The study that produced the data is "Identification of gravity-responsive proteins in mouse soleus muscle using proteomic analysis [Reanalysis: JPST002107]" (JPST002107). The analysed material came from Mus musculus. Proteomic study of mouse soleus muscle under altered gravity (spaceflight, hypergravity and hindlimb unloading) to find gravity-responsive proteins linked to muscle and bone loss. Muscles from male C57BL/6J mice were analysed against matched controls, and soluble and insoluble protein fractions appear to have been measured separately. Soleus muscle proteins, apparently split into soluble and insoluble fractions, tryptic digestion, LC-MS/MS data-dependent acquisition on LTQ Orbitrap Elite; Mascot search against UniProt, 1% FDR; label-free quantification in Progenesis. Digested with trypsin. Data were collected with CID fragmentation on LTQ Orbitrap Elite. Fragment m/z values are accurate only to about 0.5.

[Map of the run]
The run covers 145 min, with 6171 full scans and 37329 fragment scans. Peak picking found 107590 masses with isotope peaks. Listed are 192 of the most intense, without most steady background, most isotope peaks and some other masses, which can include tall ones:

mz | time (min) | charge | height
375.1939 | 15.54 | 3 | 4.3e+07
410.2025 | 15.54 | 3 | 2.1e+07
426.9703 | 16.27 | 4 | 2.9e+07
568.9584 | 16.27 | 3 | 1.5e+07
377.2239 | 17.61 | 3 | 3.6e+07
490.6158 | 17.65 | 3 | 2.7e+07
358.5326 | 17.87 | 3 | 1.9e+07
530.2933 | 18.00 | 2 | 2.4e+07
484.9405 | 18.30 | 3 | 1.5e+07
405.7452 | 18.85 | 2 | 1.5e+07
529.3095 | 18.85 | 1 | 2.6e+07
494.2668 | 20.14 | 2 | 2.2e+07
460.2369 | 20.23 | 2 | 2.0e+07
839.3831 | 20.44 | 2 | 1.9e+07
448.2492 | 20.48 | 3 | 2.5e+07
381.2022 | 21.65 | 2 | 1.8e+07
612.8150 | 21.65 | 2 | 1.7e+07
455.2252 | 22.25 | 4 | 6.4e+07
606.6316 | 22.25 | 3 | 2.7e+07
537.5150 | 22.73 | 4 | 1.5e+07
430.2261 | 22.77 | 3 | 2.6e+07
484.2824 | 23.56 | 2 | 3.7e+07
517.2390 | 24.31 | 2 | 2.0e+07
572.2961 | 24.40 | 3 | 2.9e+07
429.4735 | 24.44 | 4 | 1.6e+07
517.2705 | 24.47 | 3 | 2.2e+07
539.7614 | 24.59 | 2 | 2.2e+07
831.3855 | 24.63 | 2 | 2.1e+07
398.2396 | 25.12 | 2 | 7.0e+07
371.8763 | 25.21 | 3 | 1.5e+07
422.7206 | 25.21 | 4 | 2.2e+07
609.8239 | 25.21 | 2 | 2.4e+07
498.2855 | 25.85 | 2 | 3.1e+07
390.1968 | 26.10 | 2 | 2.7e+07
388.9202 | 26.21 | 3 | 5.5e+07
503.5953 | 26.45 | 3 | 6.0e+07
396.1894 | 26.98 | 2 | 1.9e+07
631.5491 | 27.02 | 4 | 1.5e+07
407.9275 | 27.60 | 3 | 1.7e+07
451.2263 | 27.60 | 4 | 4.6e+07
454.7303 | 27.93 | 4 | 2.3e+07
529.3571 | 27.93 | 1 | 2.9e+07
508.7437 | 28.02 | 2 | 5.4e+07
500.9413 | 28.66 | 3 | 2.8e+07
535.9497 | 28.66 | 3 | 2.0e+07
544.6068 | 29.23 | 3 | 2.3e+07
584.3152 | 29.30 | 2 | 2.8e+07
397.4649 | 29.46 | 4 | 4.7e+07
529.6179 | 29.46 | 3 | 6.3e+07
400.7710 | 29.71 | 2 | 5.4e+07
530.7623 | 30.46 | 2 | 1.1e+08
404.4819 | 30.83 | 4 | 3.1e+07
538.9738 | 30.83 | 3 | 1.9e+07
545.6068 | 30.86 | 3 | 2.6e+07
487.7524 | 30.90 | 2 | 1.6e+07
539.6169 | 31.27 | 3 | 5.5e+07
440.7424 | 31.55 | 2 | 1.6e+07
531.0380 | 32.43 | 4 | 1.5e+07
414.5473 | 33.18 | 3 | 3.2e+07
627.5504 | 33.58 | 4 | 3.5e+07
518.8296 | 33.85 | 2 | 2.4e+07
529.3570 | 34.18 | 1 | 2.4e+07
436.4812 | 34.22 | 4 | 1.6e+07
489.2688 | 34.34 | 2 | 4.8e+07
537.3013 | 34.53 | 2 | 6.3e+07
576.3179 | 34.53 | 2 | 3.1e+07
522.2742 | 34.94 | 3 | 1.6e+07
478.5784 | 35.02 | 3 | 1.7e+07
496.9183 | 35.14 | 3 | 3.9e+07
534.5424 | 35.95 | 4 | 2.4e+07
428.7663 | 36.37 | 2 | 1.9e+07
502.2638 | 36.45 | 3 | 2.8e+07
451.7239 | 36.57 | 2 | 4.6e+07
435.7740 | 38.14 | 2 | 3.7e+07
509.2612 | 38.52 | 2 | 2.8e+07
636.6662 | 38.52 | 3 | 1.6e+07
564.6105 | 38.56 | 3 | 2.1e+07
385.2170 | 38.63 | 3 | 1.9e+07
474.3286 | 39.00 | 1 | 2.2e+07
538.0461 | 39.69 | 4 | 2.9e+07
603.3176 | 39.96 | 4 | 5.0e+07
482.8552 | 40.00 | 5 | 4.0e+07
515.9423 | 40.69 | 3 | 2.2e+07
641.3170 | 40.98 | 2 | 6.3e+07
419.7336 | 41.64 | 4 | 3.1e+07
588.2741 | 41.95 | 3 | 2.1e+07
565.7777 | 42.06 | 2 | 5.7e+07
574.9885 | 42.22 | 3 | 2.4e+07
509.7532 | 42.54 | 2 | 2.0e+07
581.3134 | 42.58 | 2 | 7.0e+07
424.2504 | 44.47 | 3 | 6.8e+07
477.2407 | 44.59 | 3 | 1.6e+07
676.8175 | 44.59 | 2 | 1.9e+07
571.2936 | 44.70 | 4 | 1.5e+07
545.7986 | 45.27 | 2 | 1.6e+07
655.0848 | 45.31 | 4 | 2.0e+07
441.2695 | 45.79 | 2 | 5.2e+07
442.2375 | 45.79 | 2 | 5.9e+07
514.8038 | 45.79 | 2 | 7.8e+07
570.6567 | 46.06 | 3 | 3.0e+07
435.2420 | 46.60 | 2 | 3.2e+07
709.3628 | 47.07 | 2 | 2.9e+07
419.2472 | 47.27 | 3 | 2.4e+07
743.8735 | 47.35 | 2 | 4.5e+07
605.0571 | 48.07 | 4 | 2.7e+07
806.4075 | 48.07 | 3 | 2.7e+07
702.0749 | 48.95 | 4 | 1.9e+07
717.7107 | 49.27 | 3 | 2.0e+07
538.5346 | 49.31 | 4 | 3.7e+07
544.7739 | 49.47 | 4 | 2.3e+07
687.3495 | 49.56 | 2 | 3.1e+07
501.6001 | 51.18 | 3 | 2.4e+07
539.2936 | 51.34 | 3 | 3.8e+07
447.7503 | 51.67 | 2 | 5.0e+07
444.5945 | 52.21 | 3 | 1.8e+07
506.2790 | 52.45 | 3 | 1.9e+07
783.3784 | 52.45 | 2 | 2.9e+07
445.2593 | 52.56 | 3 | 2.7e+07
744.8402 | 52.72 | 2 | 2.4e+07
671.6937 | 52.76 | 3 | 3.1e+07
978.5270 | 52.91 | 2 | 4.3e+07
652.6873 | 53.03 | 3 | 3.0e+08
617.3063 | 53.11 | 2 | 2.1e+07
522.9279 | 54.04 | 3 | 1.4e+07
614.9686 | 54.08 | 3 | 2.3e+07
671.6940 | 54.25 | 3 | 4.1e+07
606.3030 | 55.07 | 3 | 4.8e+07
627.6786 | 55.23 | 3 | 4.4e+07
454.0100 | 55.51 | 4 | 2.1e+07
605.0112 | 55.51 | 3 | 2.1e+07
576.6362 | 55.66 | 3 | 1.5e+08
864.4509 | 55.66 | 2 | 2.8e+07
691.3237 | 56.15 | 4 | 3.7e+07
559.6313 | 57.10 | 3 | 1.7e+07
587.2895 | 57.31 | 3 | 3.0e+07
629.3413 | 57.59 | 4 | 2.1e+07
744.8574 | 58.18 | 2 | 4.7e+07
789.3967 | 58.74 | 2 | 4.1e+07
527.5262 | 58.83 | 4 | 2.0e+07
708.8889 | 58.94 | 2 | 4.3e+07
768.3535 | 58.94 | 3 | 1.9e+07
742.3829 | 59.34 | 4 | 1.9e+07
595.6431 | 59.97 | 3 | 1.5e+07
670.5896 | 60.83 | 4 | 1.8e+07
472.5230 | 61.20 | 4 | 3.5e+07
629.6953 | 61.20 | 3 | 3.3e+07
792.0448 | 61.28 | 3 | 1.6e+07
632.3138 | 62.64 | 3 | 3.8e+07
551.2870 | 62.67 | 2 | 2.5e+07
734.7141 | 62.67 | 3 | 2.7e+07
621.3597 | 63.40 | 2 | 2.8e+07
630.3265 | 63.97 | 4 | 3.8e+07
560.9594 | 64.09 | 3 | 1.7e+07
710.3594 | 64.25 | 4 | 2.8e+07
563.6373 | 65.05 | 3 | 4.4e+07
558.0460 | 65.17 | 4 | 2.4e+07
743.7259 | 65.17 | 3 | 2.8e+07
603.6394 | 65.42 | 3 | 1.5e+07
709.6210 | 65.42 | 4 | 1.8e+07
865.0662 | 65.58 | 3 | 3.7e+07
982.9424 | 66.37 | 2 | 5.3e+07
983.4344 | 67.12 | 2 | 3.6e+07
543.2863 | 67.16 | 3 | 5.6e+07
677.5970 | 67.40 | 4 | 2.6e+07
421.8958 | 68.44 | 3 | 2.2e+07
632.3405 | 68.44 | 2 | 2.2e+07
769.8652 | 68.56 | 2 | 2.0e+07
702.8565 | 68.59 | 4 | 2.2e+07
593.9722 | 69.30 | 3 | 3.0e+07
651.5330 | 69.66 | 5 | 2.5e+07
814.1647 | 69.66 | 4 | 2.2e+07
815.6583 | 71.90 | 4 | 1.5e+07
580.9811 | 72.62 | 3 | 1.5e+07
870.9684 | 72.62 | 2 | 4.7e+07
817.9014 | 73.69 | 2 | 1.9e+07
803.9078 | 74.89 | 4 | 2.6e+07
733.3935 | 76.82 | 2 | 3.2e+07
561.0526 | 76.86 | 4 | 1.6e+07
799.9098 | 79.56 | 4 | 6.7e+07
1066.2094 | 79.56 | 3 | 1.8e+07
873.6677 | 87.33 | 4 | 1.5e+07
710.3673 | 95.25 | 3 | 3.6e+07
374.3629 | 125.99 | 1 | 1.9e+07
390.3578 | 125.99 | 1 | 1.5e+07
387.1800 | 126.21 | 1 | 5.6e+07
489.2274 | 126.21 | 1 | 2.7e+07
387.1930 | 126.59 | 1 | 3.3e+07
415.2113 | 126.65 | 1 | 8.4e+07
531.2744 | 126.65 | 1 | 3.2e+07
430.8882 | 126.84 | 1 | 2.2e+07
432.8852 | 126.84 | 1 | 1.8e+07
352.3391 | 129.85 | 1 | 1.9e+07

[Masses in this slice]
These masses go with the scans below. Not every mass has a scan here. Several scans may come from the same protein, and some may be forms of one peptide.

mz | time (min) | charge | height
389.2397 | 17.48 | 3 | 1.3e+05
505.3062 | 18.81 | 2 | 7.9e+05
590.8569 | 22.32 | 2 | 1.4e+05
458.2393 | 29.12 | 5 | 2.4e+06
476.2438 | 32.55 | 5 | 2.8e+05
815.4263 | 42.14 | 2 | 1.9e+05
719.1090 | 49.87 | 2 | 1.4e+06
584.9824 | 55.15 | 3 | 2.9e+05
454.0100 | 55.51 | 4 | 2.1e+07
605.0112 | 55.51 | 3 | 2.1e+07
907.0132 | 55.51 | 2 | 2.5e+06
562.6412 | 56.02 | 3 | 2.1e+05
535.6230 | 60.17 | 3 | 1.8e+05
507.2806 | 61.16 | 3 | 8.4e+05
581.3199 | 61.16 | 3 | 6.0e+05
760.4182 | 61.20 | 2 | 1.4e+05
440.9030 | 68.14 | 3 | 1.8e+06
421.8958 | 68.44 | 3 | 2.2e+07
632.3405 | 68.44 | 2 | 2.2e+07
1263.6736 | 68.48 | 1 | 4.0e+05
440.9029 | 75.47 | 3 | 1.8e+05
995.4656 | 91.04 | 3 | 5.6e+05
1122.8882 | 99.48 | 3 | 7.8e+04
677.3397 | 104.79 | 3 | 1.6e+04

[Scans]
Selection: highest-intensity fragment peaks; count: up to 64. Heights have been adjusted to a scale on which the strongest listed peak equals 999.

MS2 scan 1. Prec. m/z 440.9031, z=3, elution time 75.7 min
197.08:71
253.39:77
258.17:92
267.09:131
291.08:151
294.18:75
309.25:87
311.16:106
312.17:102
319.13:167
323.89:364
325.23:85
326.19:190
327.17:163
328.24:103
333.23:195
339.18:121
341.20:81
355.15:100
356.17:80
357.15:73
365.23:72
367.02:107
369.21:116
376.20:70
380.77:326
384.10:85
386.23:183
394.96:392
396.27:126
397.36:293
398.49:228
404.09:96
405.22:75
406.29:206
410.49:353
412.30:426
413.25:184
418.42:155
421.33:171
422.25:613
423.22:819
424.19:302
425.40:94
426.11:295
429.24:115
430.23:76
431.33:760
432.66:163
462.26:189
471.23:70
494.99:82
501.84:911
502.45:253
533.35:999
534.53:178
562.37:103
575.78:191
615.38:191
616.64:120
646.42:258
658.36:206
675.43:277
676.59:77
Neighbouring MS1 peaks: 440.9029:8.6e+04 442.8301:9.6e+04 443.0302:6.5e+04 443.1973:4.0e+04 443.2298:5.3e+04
Peak assignments: 333.23 -> y2+; 462.26 -> y3+; 533.35 -> y4+; 646.42 -> y5+; 323.89 -> y5++; 501.84 -> y8++; 319.13 -> b2+; 562.37 -> b4+; 675.43 -> b5+; 394.96 -> b6++; 494.99 -> b8++; 534.53 -> y4+ 13C; 676.59 -> b5+ 13C
Peptide call: [+57.0215]-NFDKILAEWK - 50%
Source protein: Myosin-2 (Myh2, G3UW82) (or a close relative), if the peptide is right

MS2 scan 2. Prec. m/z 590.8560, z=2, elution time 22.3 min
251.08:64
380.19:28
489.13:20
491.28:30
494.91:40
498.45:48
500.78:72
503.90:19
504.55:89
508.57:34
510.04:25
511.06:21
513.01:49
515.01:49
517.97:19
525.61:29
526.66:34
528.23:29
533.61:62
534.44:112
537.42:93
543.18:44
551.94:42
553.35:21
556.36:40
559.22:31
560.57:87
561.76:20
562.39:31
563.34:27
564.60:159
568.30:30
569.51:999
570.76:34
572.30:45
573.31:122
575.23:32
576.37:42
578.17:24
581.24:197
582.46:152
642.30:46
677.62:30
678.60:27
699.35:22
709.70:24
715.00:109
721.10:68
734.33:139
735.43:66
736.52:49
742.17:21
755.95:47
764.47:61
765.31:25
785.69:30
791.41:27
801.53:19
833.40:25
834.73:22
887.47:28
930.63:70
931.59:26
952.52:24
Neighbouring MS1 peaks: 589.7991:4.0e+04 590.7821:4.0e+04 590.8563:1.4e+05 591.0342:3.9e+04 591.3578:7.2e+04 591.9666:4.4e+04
Peak assignments: 801.53 -> y6+; 930.63 -> y7+; 534.44 -> y8++; 251.08 -> b2+; 380.19 -> b3+; 931.59 -> y7+ 13C
Peptide call: IHELEK[+43.0058]IKK - 20% or IHELEKIK[+43.0058]K - 10%
Too few site-determining ions to place the modification firmly.
Source protein: Myosin-2 (Myh2, G3UW82) (or a close relative), if the peptide is right

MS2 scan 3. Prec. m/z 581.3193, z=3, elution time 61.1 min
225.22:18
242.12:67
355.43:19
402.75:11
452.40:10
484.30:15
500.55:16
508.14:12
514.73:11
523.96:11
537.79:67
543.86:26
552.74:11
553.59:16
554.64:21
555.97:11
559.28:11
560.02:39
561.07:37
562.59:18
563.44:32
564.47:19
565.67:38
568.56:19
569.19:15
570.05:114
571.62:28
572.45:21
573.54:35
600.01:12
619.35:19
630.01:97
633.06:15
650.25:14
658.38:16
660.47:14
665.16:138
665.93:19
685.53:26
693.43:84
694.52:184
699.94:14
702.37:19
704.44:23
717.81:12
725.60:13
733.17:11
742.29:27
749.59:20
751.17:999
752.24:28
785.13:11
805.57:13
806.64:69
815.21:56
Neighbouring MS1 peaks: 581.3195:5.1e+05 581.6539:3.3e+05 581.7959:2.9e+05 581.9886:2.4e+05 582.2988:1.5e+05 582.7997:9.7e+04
Peak assignments: 573.54 -> y9++; 630.01 -> y10++; 694.52 -> y11++; 751.17 -> y12++; 815.21 -> y13++; 543.86 -> y13+++; 242.12 -> b2+; 685.53 -> y11-H2O++; 693.43 -> b6-H2O+
Peptide call: IQLELNQVK[+57.0215]SEIDR - 55% or IQLELNQVKSEID[+57.0215]R - 10%
Too few site-determining ions to place the modification firmly.
Source protein: Myosin-2 (Myh2, G3UW82) (or a close relative), if the peptide is right

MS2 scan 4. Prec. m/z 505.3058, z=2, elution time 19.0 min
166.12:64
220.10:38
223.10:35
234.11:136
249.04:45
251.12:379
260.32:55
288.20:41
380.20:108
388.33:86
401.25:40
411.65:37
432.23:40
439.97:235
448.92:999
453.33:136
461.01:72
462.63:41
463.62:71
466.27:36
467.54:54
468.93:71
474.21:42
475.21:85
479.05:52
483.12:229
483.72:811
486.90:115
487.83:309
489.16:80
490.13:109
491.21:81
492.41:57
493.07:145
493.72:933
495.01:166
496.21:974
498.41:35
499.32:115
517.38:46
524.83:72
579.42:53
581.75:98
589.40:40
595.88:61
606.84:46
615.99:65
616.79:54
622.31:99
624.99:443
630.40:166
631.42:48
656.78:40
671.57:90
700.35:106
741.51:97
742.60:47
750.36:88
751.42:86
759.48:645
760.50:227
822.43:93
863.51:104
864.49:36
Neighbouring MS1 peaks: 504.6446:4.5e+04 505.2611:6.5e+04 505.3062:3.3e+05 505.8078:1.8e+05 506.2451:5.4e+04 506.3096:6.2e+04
Peak assignments: 260.32 -> y2+; 388.33 -> y3+; 517.38 -> y4+; 630.40 -> y5+; 759.48 -> y6+; 448.92 -> y7++; 251.12 -> b2+; 380.20 -> b3+; 622.31 -> b5+; 750.36 -> b6+; 863.51 -> b7+; 499.32 -> y4-H2O+; 475.21 -> b4-H2O+; 223.10 -> a2+; 496.21 -> precursor-H2O++; 631.42 -> y5+ 13C; 760.50 -> y6+ 13C; 864.49 -> b7+ 13C
Peptide call: IHELEKIK - 99%
Source protein: Myosin-2 (Myh2, G3UW82) (or a close relative)

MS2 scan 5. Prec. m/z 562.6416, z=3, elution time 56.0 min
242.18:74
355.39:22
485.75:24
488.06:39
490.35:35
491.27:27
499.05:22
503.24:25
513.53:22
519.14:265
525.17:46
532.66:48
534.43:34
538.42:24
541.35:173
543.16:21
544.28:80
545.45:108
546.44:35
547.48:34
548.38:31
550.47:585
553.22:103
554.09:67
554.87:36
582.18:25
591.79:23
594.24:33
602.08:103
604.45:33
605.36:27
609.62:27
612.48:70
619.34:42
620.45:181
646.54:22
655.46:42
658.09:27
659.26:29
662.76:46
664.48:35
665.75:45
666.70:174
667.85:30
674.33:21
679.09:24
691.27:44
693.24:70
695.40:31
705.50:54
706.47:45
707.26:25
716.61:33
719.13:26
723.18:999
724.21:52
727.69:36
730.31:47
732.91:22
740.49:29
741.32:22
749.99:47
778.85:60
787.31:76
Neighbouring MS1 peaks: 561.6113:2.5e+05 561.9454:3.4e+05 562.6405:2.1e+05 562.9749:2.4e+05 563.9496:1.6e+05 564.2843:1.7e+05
Peak assignments: 619.34 -> y5+; 545.45 -> y9++; 602.08 -> y10++; 666.70 -> y11++; 723.18 -> y12++; 242.18 -> b2+; 519.14 -> y13-H2O+++
Peptide call: IQLELN[+0.9840]QVKSEIDR - 75% or IQLELNQ[+0.9840]VKSEIDR - 20%
Too few site-determining ions to place the modification firmly.
Source protein: Myosin-2 (Myh2, G3UW82) (or a close relative)

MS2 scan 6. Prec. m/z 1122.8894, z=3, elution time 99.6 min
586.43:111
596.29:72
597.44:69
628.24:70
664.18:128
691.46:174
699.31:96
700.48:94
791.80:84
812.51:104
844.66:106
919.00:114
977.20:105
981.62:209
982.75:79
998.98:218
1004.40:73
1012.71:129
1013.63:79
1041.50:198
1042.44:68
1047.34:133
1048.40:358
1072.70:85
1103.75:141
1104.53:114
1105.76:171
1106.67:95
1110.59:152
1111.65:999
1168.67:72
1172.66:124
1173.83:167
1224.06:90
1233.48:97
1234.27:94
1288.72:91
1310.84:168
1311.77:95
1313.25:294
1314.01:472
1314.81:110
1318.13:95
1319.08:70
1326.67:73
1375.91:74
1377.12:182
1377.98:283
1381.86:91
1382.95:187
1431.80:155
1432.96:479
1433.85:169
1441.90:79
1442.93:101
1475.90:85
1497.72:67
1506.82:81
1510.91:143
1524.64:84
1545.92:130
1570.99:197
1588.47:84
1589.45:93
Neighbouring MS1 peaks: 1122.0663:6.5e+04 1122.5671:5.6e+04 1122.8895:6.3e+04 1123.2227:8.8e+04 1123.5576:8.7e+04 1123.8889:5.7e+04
Peak assignments: 586.43 -> y5+; 844.66 -> y7+; 981.62 -> y8+; 1110.59 -> y9+; 1310.84 -> y11+; 1381.86 -> y12+; 691.46 -> y12++; 1510.91 -> y13+; 791.80 -> y14++; 977.20 -> y17++; 1012.71 -> y18++; 1048.40 -> y19++; 1111.65 -> y20++; 1168.67 -> y21++; 1233.48 -> y22++; 1313.25 -> y23++; 1441.90 -> y25++; 1072.70 -> b19++; 1432.96 -> y25-H2O++; 596.29 -> b5-H2O+; 982.75 -> y8+ 13C; 1311.77 -> y11+ 13C
Peptide call: QVEQEKC[+57.0215]ELQAALEEAEASLEHEEGKILR - 50% or QVEQEKC[+57.0215]EIQAALEEAEASLEHEEGKILR - 50%
These differ only by I and L, which have the same mass.
Source protein: Myosin-2 (Myh2, G3UW82) (or a close relative)

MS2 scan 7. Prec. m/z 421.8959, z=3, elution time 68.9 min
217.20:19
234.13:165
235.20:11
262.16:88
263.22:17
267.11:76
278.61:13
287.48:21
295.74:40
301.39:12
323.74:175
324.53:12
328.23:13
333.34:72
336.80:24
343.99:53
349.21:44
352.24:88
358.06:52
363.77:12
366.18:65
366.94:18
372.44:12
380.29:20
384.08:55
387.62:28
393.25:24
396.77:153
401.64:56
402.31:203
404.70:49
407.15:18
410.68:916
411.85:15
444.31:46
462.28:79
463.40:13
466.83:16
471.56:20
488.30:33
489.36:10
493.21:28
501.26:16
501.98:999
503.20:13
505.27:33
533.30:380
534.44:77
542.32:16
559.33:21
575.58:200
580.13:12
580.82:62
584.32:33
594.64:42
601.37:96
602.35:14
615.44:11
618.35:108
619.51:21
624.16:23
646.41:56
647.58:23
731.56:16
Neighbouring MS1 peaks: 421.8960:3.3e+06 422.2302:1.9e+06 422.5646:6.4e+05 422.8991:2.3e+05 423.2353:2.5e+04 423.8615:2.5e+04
Peak assignments: 333.34 -> y2+; 462.28 -> y3+; 533.30 -> y4+; 646.41 -> y5+; 323.74 -> y5++; 501.98 -> y8++; 575.58 -> y9++; 262.16 -> b2+; 505.27 -> b4+; 618.35 -> b5+; 559.33 -> b9++; 488.30 -> b4-NH3+; 601.37 -> b5-NH3+; 234.13 -> a2+; 349.21 -> a3+; 463.40 -> y3+ 13C; 489.36 -> b4-NH3+ 13C; 534.44 -> y4+ 13C; 602.35 -> b5-NH3+ 13C; 619.51 -> b5+ 13C; 647.58 -> y5+ 13C
Peptide call: NFDKILAEWK - 99%
Source protein: Myosin-2 (Myh2, G3UW82) (or a close relative)

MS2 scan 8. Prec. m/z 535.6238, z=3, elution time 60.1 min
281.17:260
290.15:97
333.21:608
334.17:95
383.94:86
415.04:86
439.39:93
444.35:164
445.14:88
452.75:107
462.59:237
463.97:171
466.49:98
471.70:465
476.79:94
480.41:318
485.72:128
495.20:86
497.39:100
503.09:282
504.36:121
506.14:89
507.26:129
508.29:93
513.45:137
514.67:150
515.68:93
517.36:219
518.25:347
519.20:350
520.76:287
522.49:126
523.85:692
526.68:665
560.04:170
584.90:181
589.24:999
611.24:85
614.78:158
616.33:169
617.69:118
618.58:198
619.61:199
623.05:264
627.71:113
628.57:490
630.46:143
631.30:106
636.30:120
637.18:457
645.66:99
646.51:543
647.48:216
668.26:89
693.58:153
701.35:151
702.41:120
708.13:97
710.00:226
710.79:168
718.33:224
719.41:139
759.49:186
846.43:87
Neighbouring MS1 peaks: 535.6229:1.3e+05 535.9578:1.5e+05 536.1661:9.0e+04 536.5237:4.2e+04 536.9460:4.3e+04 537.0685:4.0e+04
Against scan 7, the neutral mass is about 341.18 Da heavier. Shared peaks include that scan's y2+ and y5+. Moved by the same mass: scan 7's b4+ to 846.43 (b6+ here).
Peak assignments: 333.21 -> y2+; 646.51 -> y5+; 759.49 -> y6+; 718.33 -> b5+; 846.43 -> b6+; 480.41 -> b7++; 637.18 -> b10++; 444.35 -> y7++ or y3-H2O+; 647.48 -> y5+ 13C
Peptide call: [+57.0215]-QRNFDKILAEWK - 65% or QRNFD[+57.0215]KILAEWK - 5%
Too few site-determining ions to place the modification firmly.
Source protein: Myosin-2 (Myh2, G3UW82) (or a close relative), if the peptide is right

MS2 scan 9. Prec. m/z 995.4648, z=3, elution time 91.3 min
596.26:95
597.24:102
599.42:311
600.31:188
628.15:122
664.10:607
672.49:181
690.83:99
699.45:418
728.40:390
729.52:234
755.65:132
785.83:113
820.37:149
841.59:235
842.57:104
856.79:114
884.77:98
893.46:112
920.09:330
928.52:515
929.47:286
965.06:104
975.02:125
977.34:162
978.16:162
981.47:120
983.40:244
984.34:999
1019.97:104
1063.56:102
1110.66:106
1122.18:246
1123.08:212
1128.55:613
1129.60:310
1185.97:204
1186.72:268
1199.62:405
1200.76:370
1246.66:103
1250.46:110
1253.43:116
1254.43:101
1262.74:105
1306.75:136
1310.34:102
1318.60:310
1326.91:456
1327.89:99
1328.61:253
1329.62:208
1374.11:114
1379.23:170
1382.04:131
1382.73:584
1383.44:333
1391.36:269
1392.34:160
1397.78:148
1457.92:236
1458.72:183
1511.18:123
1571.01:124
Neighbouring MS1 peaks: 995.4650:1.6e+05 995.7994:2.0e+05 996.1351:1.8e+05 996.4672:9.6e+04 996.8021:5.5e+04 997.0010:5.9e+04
Peak assignments: 599.42 -> y5+; 728.40 -> y6+; 841.59 -> y7+; 928.52 -> y8+; 1128.55 -> y10+; 1199.62 -> y11+; 1328.61 -> y12+; 1122.18 -> y20++; 1379.23 -> y24++; 672.49 -> b11++; 893.46 -> b15++; 1326.91 -> b23++; 1391.36 -> b24++; 755.65 -> b13-H2O++; 1063.56 -> b19-H2O++; 920.09 -> y24+++ or b16-H2O++; 842.57 -> y7+ 13C; 929.47 -> y8+ 13C; 1129.60 -> y10+ 13C; 1200.76 -> y11+ 13C; 1329.62 -> y12+ 13C
Peptide call: QVEQEKC[+57.0215]ELQAALEEAEASLEHEEGK - 50% or QVEQEKC[+57.0215]EIQAALEEAEASLEHEEGK - 50%
These differ only by I and L, which have the same mass.
Source protein: Myosin-2 (Myh2, G3UW82) (or a close relative)

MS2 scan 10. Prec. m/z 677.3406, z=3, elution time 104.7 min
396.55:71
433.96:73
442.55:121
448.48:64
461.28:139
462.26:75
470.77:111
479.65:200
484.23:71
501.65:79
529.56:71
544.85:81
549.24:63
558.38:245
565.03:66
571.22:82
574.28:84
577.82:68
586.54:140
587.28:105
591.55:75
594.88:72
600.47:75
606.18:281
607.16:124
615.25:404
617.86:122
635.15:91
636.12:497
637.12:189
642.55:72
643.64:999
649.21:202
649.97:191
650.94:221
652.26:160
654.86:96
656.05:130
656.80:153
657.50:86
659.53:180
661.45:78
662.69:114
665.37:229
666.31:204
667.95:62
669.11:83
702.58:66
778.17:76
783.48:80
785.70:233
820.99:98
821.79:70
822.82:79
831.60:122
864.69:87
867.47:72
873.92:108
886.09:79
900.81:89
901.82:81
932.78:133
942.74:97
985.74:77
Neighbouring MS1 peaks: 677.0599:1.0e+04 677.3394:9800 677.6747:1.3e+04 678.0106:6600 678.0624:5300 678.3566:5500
Peak assignments: 461.28 -> y5+; 574.28 -> y6+; 702.58 -> y7+; 831.60 -> y8+; 932.78 -> y9+; 873.92 -> y16++; 783.48 -> b6+; 985.74 -> b8+; 600.47 -> b10++; 785.70 -> b13++; 820.99 -> b14++; 942.74 -> b17++
Peptide call: [+57.0215]-NLQQEISDLTEQIAEGGK - 20% or NLQQE[+57.0215]ISDLTEQIAEGGK - 15%
Too few site-determining ions to place the modification firmly.
Source protein: Myosin-2 (Myh2, G3UW82) (or a close relative), if the peptide is right

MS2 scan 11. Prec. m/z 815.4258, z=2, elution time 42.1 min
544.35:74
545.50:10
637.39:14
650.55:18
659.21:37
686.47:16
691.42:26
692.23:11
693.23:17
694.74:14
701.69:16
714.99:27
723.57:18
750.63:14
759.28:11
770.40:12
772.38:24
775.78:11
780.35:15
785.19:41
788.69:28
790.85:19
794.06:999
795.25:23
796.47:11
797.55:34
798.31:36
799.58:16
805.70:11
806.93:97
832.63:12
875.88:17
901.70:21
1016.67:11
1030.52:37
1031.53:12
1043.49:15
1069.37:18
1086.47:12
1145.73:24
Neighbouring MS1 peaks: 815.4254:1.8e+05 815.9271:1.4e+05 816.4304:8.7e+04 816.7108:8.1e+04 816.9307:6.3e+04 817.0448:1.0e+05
Peak assignments: 544.35 -> y4+; 659.21 -> y5+; 772.38 -> y6+; 1030.52 -> y8+; 1145.73 -> y9+; 545.50 -> y4+ 13C; 1031.53 -> y8+ 13C
Peptide call: [+43.0058]-IAEKDEEIDQLKR - 70% or IAEK[+43.0058]DEEIDQLKR - 5%
Too few site-determining ions to place the modification firmly.
Source protein: Myosin-2 (Myh2, G3UW82) (or a close relative), if the peptide is right

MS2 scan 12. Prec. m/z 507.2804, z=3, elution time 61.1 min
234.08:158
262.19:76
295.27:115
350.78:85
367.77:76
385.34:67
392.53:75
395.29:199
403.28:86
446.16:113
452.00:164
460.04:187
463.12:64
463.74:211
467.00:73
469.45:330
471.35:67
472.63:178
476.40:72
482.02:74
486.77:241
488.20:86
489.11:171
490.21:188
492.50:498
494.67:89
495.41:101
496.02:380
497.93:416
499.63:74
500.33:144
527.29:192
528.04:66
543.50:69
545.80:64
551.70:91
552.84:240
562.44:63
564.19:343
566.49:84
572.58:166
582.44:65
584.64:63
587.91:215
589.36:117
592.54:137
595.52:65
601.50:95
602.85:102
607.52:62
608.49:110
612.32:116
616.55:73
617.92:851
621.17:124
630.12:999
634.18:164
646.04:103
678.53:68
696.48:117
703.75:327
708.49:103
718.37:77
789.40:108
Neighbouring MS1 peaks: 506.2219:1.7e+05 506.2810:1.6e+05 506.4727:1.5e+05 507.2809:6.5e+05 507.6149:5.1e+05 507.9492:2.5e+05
Compared with scan 7, this peptide measures about 256.15 Da heavier. Shared peaks include that scan's b2+. Moved by the same mass, divided by the ion's charge: scan 7's y2+ to 589.36 (y4+ here), y3+ to 718.37 (y5+ here), y4+ to 789.40 (y6+ here), y5++ to 452.00 (y7++ here), y8++ to 630.12 (y10++ here).
Peak assignments: 403.28 -> y3+; 589.36 -> y4+; 718.37 -> y5+; 789.40 -> y6+; 395.29 -> y6++; 452.00 -> y7++; 572.58 -> y9++; 630.12 -> y10++; 703.75 -> y11++; 469.45 -> y11+++; 262.19 -> b2+; 385.34 -> y3-H2O+; 488.20 -> b4-NH3+; 234.08 -> a2+
Peptide call: NFDKILAEWKQK - 99%
Source protein: Myosin-2 (Myh2, G3UW82) (or a close relative)

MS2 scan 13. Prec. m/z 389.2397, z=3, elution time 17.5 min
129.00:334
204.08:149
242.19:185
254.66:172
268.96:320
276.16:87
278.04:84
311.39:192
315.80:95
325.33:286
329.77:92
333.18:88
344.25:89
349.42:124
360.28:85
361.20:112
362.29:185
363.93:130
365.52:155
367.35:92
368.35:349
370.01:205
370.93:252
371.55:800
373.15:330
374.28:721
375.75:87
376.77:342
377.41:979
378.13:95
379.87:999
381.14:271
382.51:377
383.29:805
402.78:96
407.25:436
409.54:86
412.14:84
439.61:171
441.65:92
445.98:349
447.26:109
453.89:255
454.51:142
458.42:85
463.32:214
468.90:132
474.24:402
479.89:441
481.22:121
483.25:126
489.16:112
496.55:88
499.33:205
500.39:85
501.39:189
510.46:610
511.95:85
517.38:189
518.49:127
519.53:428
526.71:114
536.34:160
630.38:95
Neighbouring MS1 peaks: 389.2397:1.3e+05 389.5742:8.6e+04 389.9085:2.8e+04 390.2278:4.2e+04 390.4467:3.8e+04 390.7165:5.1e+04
Compared with scan 4, the neutral mass is about 156.10 Da heavier. Recurring here: that scan's y4+ and y5+. Shifted by that mass: scan 4's b2+ to 407.25 (b3+ here), b3+ to 536.34 (b4+ here).
Peak assignments: 517.38 -> y4+; 630.38 -> y5+; 315.80 -> y5++; 407.25 -> b3+; 536.34 -> b4+; 268.96 -> b4++; 325.33 -> b5++; 453.89 -> b7++; 510.46 -> b8++; 129.00 -> a1+ or y1-H2O+; 242.19 -> a2+ or y2-H2O+; 383.29 -> precursor-H2O+++
Peptide call: RIHELEKIK - 98%
Source protein: Myosin-2 (Myh2, G3UW82) (or a close relative)

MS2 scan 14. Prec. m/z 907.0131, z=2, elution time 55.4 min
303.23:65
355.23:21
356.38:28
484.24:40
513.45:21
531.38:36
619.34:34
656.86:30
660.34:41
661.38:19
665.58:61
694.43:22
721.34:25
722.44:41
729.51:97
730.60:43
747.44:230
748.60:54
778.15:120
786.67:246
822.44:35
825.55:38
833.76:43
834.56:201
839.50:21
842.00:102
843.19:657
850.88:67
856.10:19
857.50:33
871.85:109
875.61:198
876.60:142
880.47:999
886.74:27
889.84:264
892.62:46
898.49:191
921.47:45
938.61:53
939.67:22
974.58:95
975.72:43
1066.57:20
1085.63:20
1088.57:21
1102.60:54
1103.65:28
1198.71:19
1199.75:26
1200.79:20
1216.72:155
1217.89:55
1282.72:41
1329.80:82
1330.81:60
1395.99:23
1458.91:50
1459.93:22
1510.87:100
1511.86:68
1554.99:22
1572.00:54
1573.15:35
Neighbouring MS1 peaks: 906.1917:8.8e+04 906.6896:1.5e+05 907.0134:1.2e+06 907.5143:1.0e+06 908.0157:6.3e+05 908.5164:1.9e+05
Peak assignments: 303.23 -> y2+; 531.38 -> y4+; 660.34 -> y5+; 747.44 -> y6+; 875.61 -> y7+; 974.58 -> y8+; 1102.60 -> y9+; 1216.72 -> y10+; 1329.80 -> y11+; 665.58 -> y11++; 1458.91 -> y12+; 1572.00 -> y13+; 786.67 -> y13++; 355.23 -> b3+; 484.24 -> b4+; 839.50 -> b7+; 938.61 -> b8+; 1282.72 -> b11+; 1510.87 -> b13+; 513.45 -> y4-H2O+; 729.51 -> y6-H2O+; 857.50 -> y7-H2O+; 1085.63 -> y9-NH3+; 1198.71 -> y10-H2O+; 1199.75 -> y10-NH3+; 1554.99 -> y13-NH3+; 694.43 -> b6-NH3+; 822.44 -> b7-NH3+; 921.47 -> b8-NH3+; 661.38 -> y5+ 13C; 730.60 -> y6-H2O+ 13C; 748.60 -> y6+ 13C; 876.60 -> y7+ 13C; 939.67 -> b8+ 13C; 975.72 -> y8+ 13C; 1103.65 -> y9+ 13C; 1200.79 -> y10-NH3+ 13C; 1217.89 -> y10+ 13C; 1330.81 -> y11+ 13C; 1459.93 -> y12+ 13C; 1511.86 -> b13+ 13C; 1573.15 -> y13+ 13C
Peptide call: IQLELNQVKSEIDRK - 99%
Source protein: Myosin-2 (Myh2, G3UW82) (or a close relative)

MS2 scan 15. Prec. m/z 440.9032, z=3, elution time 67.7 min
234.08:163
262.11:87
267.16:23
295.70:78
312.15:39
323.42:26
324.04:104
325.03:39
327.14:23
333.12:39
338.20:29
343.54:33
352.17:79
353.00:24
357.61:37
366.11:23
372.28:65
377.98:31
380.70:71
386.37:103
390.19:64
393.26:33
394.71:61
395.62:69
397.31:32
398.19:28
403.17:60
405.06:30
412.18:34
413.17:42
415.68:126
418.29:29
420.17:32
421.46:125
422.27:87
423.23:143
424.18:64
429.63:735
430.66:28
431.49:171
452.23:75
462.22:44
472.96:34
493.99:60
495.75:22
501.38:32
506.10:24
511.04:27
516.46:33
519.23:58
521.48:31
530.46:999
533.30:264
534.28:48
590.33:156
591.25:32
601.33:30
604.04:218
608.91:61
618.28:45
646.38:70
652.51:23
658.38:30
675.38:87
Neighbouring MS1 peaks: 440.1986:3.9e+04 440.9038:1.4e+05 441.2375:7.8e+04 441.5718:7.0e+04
Against scan 7, the neutral mass is about 57.02 Da heavier. The peaks in common include scan 7's b2+, y2+, y3+, y4+, y5+ and y5++. Moved by the same mass, divided by the ion's charge: that scan's b5+ to 675.38, y8++ to 530.46, y9++ to 604.04.
Peak assignments: 333.12 -> y2+; 462.22 -> y3+; 533.30 -> y4+; 646.38 -> y5+; 324.04 -> y5++; 530.46 -> y8++; 604.04 -> y9++; 262.11 -> b2+; 675.38 -> b5+; 421.46 -> b7-H2O++; 234.08 -> a2+; 534.28 -> y4+ 13C
Peptide call: NFDK[+57.0215]ILAEWK - 65%
Source protein: Myosin-2 (Myh2, G3UW82) (or a close relative), if the peptide is right

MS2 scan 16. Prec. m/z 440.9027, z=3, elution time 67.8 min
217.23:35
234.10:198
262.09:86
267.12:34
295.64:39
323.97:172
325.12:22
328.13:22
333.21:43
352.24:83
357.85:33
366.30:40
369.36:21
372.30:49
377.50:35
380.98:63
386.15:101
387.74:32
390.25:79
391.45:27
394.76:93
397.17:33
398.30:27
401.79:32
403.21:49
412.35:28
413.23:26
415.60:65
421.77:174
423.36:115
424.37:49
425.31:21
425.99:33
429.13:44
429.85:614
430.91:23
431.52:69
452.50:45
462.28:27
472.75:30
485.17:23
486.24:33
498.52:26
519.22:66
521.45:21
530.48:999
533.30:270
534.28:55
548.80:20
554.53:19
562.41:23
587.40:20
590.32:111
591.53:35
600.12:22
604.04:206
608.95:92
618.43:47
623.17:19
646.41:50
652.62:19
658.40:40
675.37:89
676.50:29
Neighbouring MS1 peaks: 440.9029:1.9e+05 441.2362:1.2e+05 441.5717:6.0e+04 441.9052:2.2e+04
Compared with scan 7, this peptide measures about 57.02 Da heavier. Shared peaks include scan 7's b2+, y2+, y3+, y4+, y5+ and y5++. Moved by the same mass, divided by the ion's charge: that scan's b4+ to 562.41, b5+ to 675.37, y8++ to 530.48, y9++ to 604.04.
Peak assignments: 333.21 -> y2+; 462.28 -> y3+; 533.30 -> y4+; 646.41 -> y5+; 323.97 -> y5++; 530.48 -> y8++; 604.04 -> y9++; 262.09 -> b2+; 562.41 -> b4+; 675.37 -> b5+; 394.76 -> b6++; 429.85 -> b7++; 234.10 -> a2+; 534.28 -> y4+ 13C; 676.50 -> b5+ 13C
Peptide call: NFDK[+57.0215]ILAEWK - 70%
Source protein: Myosin-2 (Myh2, G3UW82) (or a close relative), if the peptide is right

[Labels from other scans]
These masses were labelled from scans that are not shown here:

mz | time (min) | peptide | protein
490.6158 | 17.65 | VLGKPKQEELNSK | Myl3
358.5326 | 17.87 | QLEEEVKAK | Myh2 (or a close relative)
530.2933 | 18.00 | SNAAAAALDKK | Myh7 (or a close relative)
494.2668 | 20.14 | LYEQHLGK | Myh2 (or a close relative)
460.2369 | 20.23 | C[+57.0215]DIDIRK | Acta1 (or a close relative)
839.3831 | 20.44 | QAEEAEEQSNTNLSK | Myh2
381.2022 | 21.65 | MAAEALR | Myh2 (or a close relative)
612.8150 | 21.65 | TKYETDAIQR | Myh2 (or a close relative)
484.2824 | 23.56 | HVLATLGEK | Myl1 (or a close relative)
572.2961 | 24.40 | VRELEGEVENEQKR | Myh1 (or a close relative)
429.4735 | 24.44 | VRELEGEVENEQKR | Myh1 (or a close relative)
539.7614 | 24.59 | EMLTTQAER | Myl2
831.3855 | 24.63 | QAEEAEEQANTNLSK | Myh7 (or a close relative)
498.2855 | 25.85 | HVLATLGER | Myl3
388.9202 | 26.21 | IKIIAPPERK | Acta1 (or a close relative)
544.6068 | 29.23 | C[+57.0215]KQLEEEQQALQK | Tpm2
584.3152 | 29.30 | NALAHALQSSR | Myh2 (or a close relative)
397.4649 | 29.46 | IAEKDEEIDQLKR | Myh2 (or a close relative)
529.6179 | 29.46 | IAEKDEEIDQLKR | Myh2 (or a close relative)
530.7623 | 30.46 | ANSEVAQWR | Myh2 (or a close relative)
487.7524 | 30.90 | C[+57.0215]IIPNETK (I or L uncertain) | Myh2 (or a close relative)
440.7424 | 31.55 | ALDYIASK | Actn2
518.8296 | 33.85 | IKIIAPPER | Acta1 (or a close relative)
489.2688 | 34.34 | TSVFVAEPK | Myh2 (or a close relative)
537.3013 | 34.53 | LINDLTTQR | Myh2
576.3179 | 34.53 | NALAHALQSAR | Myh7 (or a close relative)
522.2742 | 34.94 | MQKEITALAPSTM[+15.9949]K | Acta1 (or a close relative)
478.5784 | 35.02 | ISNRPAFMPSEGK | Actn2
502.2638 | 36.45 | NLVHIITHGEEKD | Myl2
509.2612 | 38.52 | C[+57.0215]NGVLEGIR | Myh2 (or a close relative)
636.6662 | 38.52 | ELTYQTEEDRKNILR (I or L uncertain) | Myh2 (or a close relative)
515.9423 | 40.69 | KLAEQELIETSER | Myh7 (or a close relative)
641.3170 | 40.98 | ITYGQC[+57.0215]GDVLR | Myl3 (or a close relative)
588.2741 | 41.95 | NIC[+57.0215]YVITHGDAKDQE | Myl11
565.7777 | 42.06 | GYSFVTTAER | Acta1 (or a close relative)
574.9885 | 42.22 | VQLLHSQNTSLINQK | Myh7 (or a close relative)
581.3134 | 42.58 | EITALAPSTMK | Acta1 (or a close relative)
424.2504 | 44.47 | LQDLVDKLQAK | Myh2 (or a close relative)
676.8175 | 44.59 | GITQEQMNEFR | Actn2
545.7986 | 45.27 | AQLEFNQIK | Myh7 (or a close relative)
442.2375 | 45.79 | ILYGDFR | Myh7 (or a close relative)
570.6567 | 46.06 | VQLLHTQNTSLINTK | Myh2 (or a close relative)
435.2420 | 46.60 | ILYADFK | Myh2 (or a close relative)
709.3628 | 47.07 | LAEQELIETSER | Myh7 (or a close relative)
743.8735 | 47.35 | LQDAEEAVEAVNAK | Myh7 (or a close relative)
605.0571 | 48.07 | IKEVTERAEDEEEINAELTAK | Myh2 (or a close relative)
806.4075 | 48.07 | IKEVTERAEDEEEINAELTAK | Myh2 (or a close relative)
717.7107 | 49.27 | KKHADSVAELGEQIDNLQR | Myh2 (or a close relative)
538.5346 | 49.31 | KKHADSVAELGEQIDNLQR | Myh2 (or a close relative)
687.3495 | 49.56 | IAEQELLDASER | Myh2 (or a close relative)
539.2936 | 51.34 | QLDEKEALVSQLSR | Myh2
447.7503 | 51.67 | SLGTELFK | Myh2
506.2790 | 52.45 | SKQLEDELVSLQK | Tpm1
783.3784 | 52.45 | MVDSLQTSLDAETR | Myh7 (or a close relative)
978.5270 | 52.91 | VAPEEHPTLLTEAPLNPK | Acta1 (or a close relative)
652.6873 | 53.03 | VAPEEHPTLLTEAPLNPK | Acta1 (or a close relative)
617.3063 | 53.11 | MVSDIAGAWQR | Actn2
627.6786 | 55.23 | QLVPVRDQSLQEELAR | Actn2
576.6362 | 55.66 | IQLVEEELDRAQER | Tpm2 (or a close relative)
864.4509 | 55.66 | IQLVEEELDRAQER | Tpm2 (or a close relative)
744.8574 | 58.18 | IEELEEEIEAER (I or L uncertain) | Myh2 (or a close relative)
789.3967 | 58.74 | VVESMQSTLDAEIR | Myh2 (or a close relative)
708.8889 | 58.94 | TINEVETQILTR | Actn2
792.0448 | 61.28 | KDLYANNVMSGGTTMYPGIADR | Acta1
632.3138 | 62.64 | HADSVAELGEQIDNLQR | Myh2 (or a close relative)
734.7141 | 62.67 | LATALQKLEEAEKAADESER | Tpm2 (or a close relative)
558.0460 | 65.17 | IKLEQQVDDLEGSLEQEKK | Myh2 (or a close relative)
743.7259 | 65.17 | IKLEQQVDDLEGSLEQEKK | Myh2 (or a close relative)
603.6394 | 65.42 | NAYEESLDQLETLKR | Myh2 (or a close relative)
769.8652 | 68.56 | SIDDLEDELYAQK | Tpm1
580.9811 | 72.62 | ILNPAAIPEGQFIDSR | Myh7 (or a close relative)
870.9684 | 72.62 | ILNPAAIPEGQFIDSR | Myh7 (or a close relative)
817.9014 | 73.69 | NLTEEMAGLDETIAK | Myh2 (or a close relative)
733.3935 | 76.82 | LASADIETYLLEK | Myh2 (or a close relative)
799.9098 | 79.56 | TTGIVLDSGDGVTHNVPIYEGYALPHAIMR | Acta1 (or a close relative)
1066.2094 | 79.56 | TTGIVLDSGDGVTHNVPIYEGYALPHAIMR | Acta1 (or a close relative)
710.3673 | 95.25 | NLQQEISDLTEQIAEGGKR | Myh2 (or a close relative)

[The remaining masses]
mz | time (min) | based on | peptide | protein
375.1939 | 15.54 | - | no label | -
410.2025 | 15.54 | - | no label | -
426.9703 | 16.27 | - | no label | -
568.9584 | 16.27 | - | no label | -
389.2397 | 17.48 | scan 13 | RIHELEKIK | Myh2 (or a close relative)
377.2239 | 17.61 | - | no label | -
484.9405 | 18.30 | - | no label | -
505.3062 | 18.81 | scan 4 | IHELEKIK | Myh2 (or a close relative)
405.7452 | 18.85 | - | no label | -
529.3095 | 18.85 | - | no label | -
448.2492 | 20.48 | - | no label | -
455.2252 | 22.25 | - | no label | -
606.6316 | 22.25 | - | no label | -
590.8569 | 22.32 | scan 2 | IHELEK[+43.0058]IKK (only a guess) | Myh2 (or a close relative), if the peptide is right
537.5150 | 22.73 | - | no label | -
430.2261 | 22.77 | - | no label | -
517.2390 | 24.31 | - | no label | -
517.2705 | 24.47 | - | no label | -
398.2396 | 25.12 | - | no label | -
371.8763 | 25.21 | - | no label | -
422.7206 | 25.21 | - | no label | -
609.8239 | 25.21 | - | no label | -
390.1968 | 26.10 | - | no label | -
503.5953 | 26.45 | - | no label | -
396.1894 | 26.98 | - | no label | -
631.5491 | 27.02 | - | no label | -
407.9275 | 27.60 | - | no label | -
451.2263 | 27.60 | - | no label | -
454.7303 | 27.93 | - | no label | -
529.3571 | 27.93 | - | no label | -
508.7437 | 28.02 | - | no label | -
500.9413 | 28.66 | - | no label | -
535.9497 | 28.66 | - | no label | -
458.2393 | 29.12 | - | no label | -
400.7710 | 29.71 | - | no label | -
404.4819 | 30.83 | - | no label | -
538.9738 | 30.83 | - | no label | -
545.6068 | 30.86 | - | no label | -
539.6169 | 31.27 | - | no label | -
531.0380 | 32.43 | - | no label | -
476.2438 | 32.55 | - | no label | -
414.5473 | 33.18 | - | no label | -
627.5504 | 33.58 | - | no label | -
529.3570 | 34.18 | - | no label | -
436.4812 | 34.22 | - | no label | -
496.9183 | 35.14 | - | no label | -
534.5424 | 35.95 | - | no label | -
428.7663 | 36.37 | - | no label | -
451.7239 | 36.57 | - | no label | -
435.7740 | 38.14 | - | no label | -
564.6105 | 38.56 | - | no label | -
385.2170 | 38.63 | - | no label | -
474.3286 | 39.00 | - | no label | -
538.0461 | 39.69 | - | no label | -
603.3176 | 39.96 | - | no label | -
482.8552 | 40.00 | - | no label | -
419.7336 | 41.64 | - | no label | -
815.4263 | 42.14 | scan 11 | [+43.0058]-IAEKDEEIDQLKR (uncertain) | Myh2 (or a close relative), if the peptide is right
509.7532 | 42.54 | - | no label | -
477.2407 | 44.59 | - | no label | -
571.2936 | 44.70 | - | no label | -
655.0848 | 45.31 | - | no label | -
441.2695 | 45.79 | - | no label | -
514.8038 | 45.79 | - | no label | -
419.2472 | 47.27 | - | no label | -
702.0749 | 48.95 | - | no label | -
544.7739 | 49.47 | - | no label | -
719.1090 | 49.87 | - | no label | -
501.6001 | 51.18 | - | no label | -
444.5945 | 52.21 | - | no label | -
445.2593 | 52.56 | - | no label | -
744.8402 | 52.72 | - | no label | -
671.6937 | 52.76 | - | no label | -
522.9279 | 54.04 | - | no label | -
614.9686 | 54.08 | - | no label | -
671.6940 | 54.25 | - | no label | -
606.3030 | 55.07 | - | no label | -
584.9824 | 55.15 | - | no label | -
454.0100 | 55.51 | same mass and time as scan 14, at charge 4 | IQLELNQVKSEIDRK | Myh2 (or a close relative)
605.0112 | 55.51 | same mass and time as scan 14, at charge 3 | IQLELNQVKSEIDRK | Myh2 (or a close relative)
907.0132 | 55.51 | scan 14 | IQLELNQVKSEIDRK | Myh2 (or a close relative)
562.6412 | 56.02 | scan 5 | IQLELN[+0.9840]QVKSEIDR (site uncertain) | Myh2 (or a close relative)
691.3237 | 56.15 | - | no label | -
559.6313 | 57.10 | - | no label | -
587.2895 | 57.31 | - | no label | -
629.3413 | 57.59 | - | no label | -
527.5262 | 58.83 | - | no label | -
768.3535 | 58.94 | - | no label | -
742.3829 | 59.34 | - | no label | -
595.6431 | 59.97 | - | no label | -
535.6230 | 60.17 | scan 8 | [+57.0215]-QRNFDKILAEWK (uncertain) | Myh2 (or a close relative), if the peptide is right
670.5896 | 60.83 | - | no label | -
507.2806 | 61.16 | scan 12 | NFDKILAEWKQK | Myh2 (or a close relative)
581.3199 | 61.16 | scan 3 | IQLELNQVK[+57.0215]SEIDR (uncertain) | Myh2 (or a close relative), if the peptide is right
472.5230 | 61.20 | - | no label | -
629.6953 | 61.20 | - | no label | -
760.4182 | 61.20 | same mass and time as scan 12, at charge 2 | NFDKILAEWKQK | Myh2 (or a close relative)
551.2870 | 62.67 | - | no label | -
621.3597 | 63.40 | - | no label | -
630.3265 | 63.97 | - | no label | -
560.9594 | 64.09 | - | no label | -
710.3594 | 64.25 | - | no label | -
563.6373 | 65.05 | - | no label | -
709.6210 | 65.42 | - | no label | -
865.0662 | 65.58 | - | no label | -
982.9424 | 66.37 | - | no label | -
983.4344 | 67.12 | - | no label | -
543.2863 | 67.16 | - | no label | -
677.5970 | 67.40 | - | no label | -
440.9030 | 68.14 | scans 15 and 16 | NFDK[+57.0215]ILAEWK (uncertain) | Myh2 (or a close relative), if the peptide is right
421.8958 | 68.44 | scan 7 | NFDKILAEWK | Myh2 (or a close relative)
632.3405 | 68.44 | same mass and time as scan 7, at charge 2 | NFDKILAEWK | Myh2 (or a close relative)
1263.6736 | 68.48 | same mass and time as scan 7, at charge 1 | NFDKILAEWK | Myh2 (or a close relative)
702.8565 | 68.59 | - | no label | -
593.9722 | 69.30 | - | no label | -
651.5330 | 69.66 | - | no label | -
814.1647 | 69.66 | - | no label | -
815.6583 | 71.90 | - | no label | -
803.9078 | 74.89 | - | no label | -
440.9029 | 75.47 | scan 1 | [+57.0215]-NFDKILAEWK (uncertain) | Myh2 (or a close relative), if the peptide is right
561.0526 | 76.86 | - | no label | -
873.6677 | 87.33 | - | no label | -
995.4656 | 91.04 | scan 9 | QVEQEKC[+57.0215]ELQAALEEAEASLEHEEGK (I or L uncertain) | Myh2 (or a close relative)
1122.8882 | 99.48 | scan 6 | QVEQEKC[+57.0215]ELQAALEEAEASLEHEEGKILR (I or L uncertain) | Myh2 (or a close relative)
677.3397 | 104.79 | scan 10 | [+57.0215]-NLQQEISDLTEQIAEGGK (only a guess) | Myh2 (or a close relative), if the peptide is right
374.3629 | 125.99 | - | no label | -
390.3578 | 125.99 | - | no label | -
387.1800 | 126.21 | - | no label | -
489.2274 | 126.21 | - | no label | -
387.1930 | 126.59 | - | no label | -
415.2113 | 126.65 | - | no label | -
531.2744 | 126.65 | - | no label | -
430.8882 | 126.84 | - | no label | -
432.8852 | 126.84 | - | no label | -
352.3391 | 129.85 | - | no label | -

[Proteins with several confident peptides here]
- Scans 4, 5, 6, 7, 9, 12, 13 and 14: 8 peptides of Myosin-2 (Myh2, G3UW82). These scans cover residues 1455-1466, 1529-1537 and 1539-1582 of its 1942 residues. Each could also come from a close relative. Scans 1, 2, 3, 8, 10, 11, 15 and 16 may belong here too.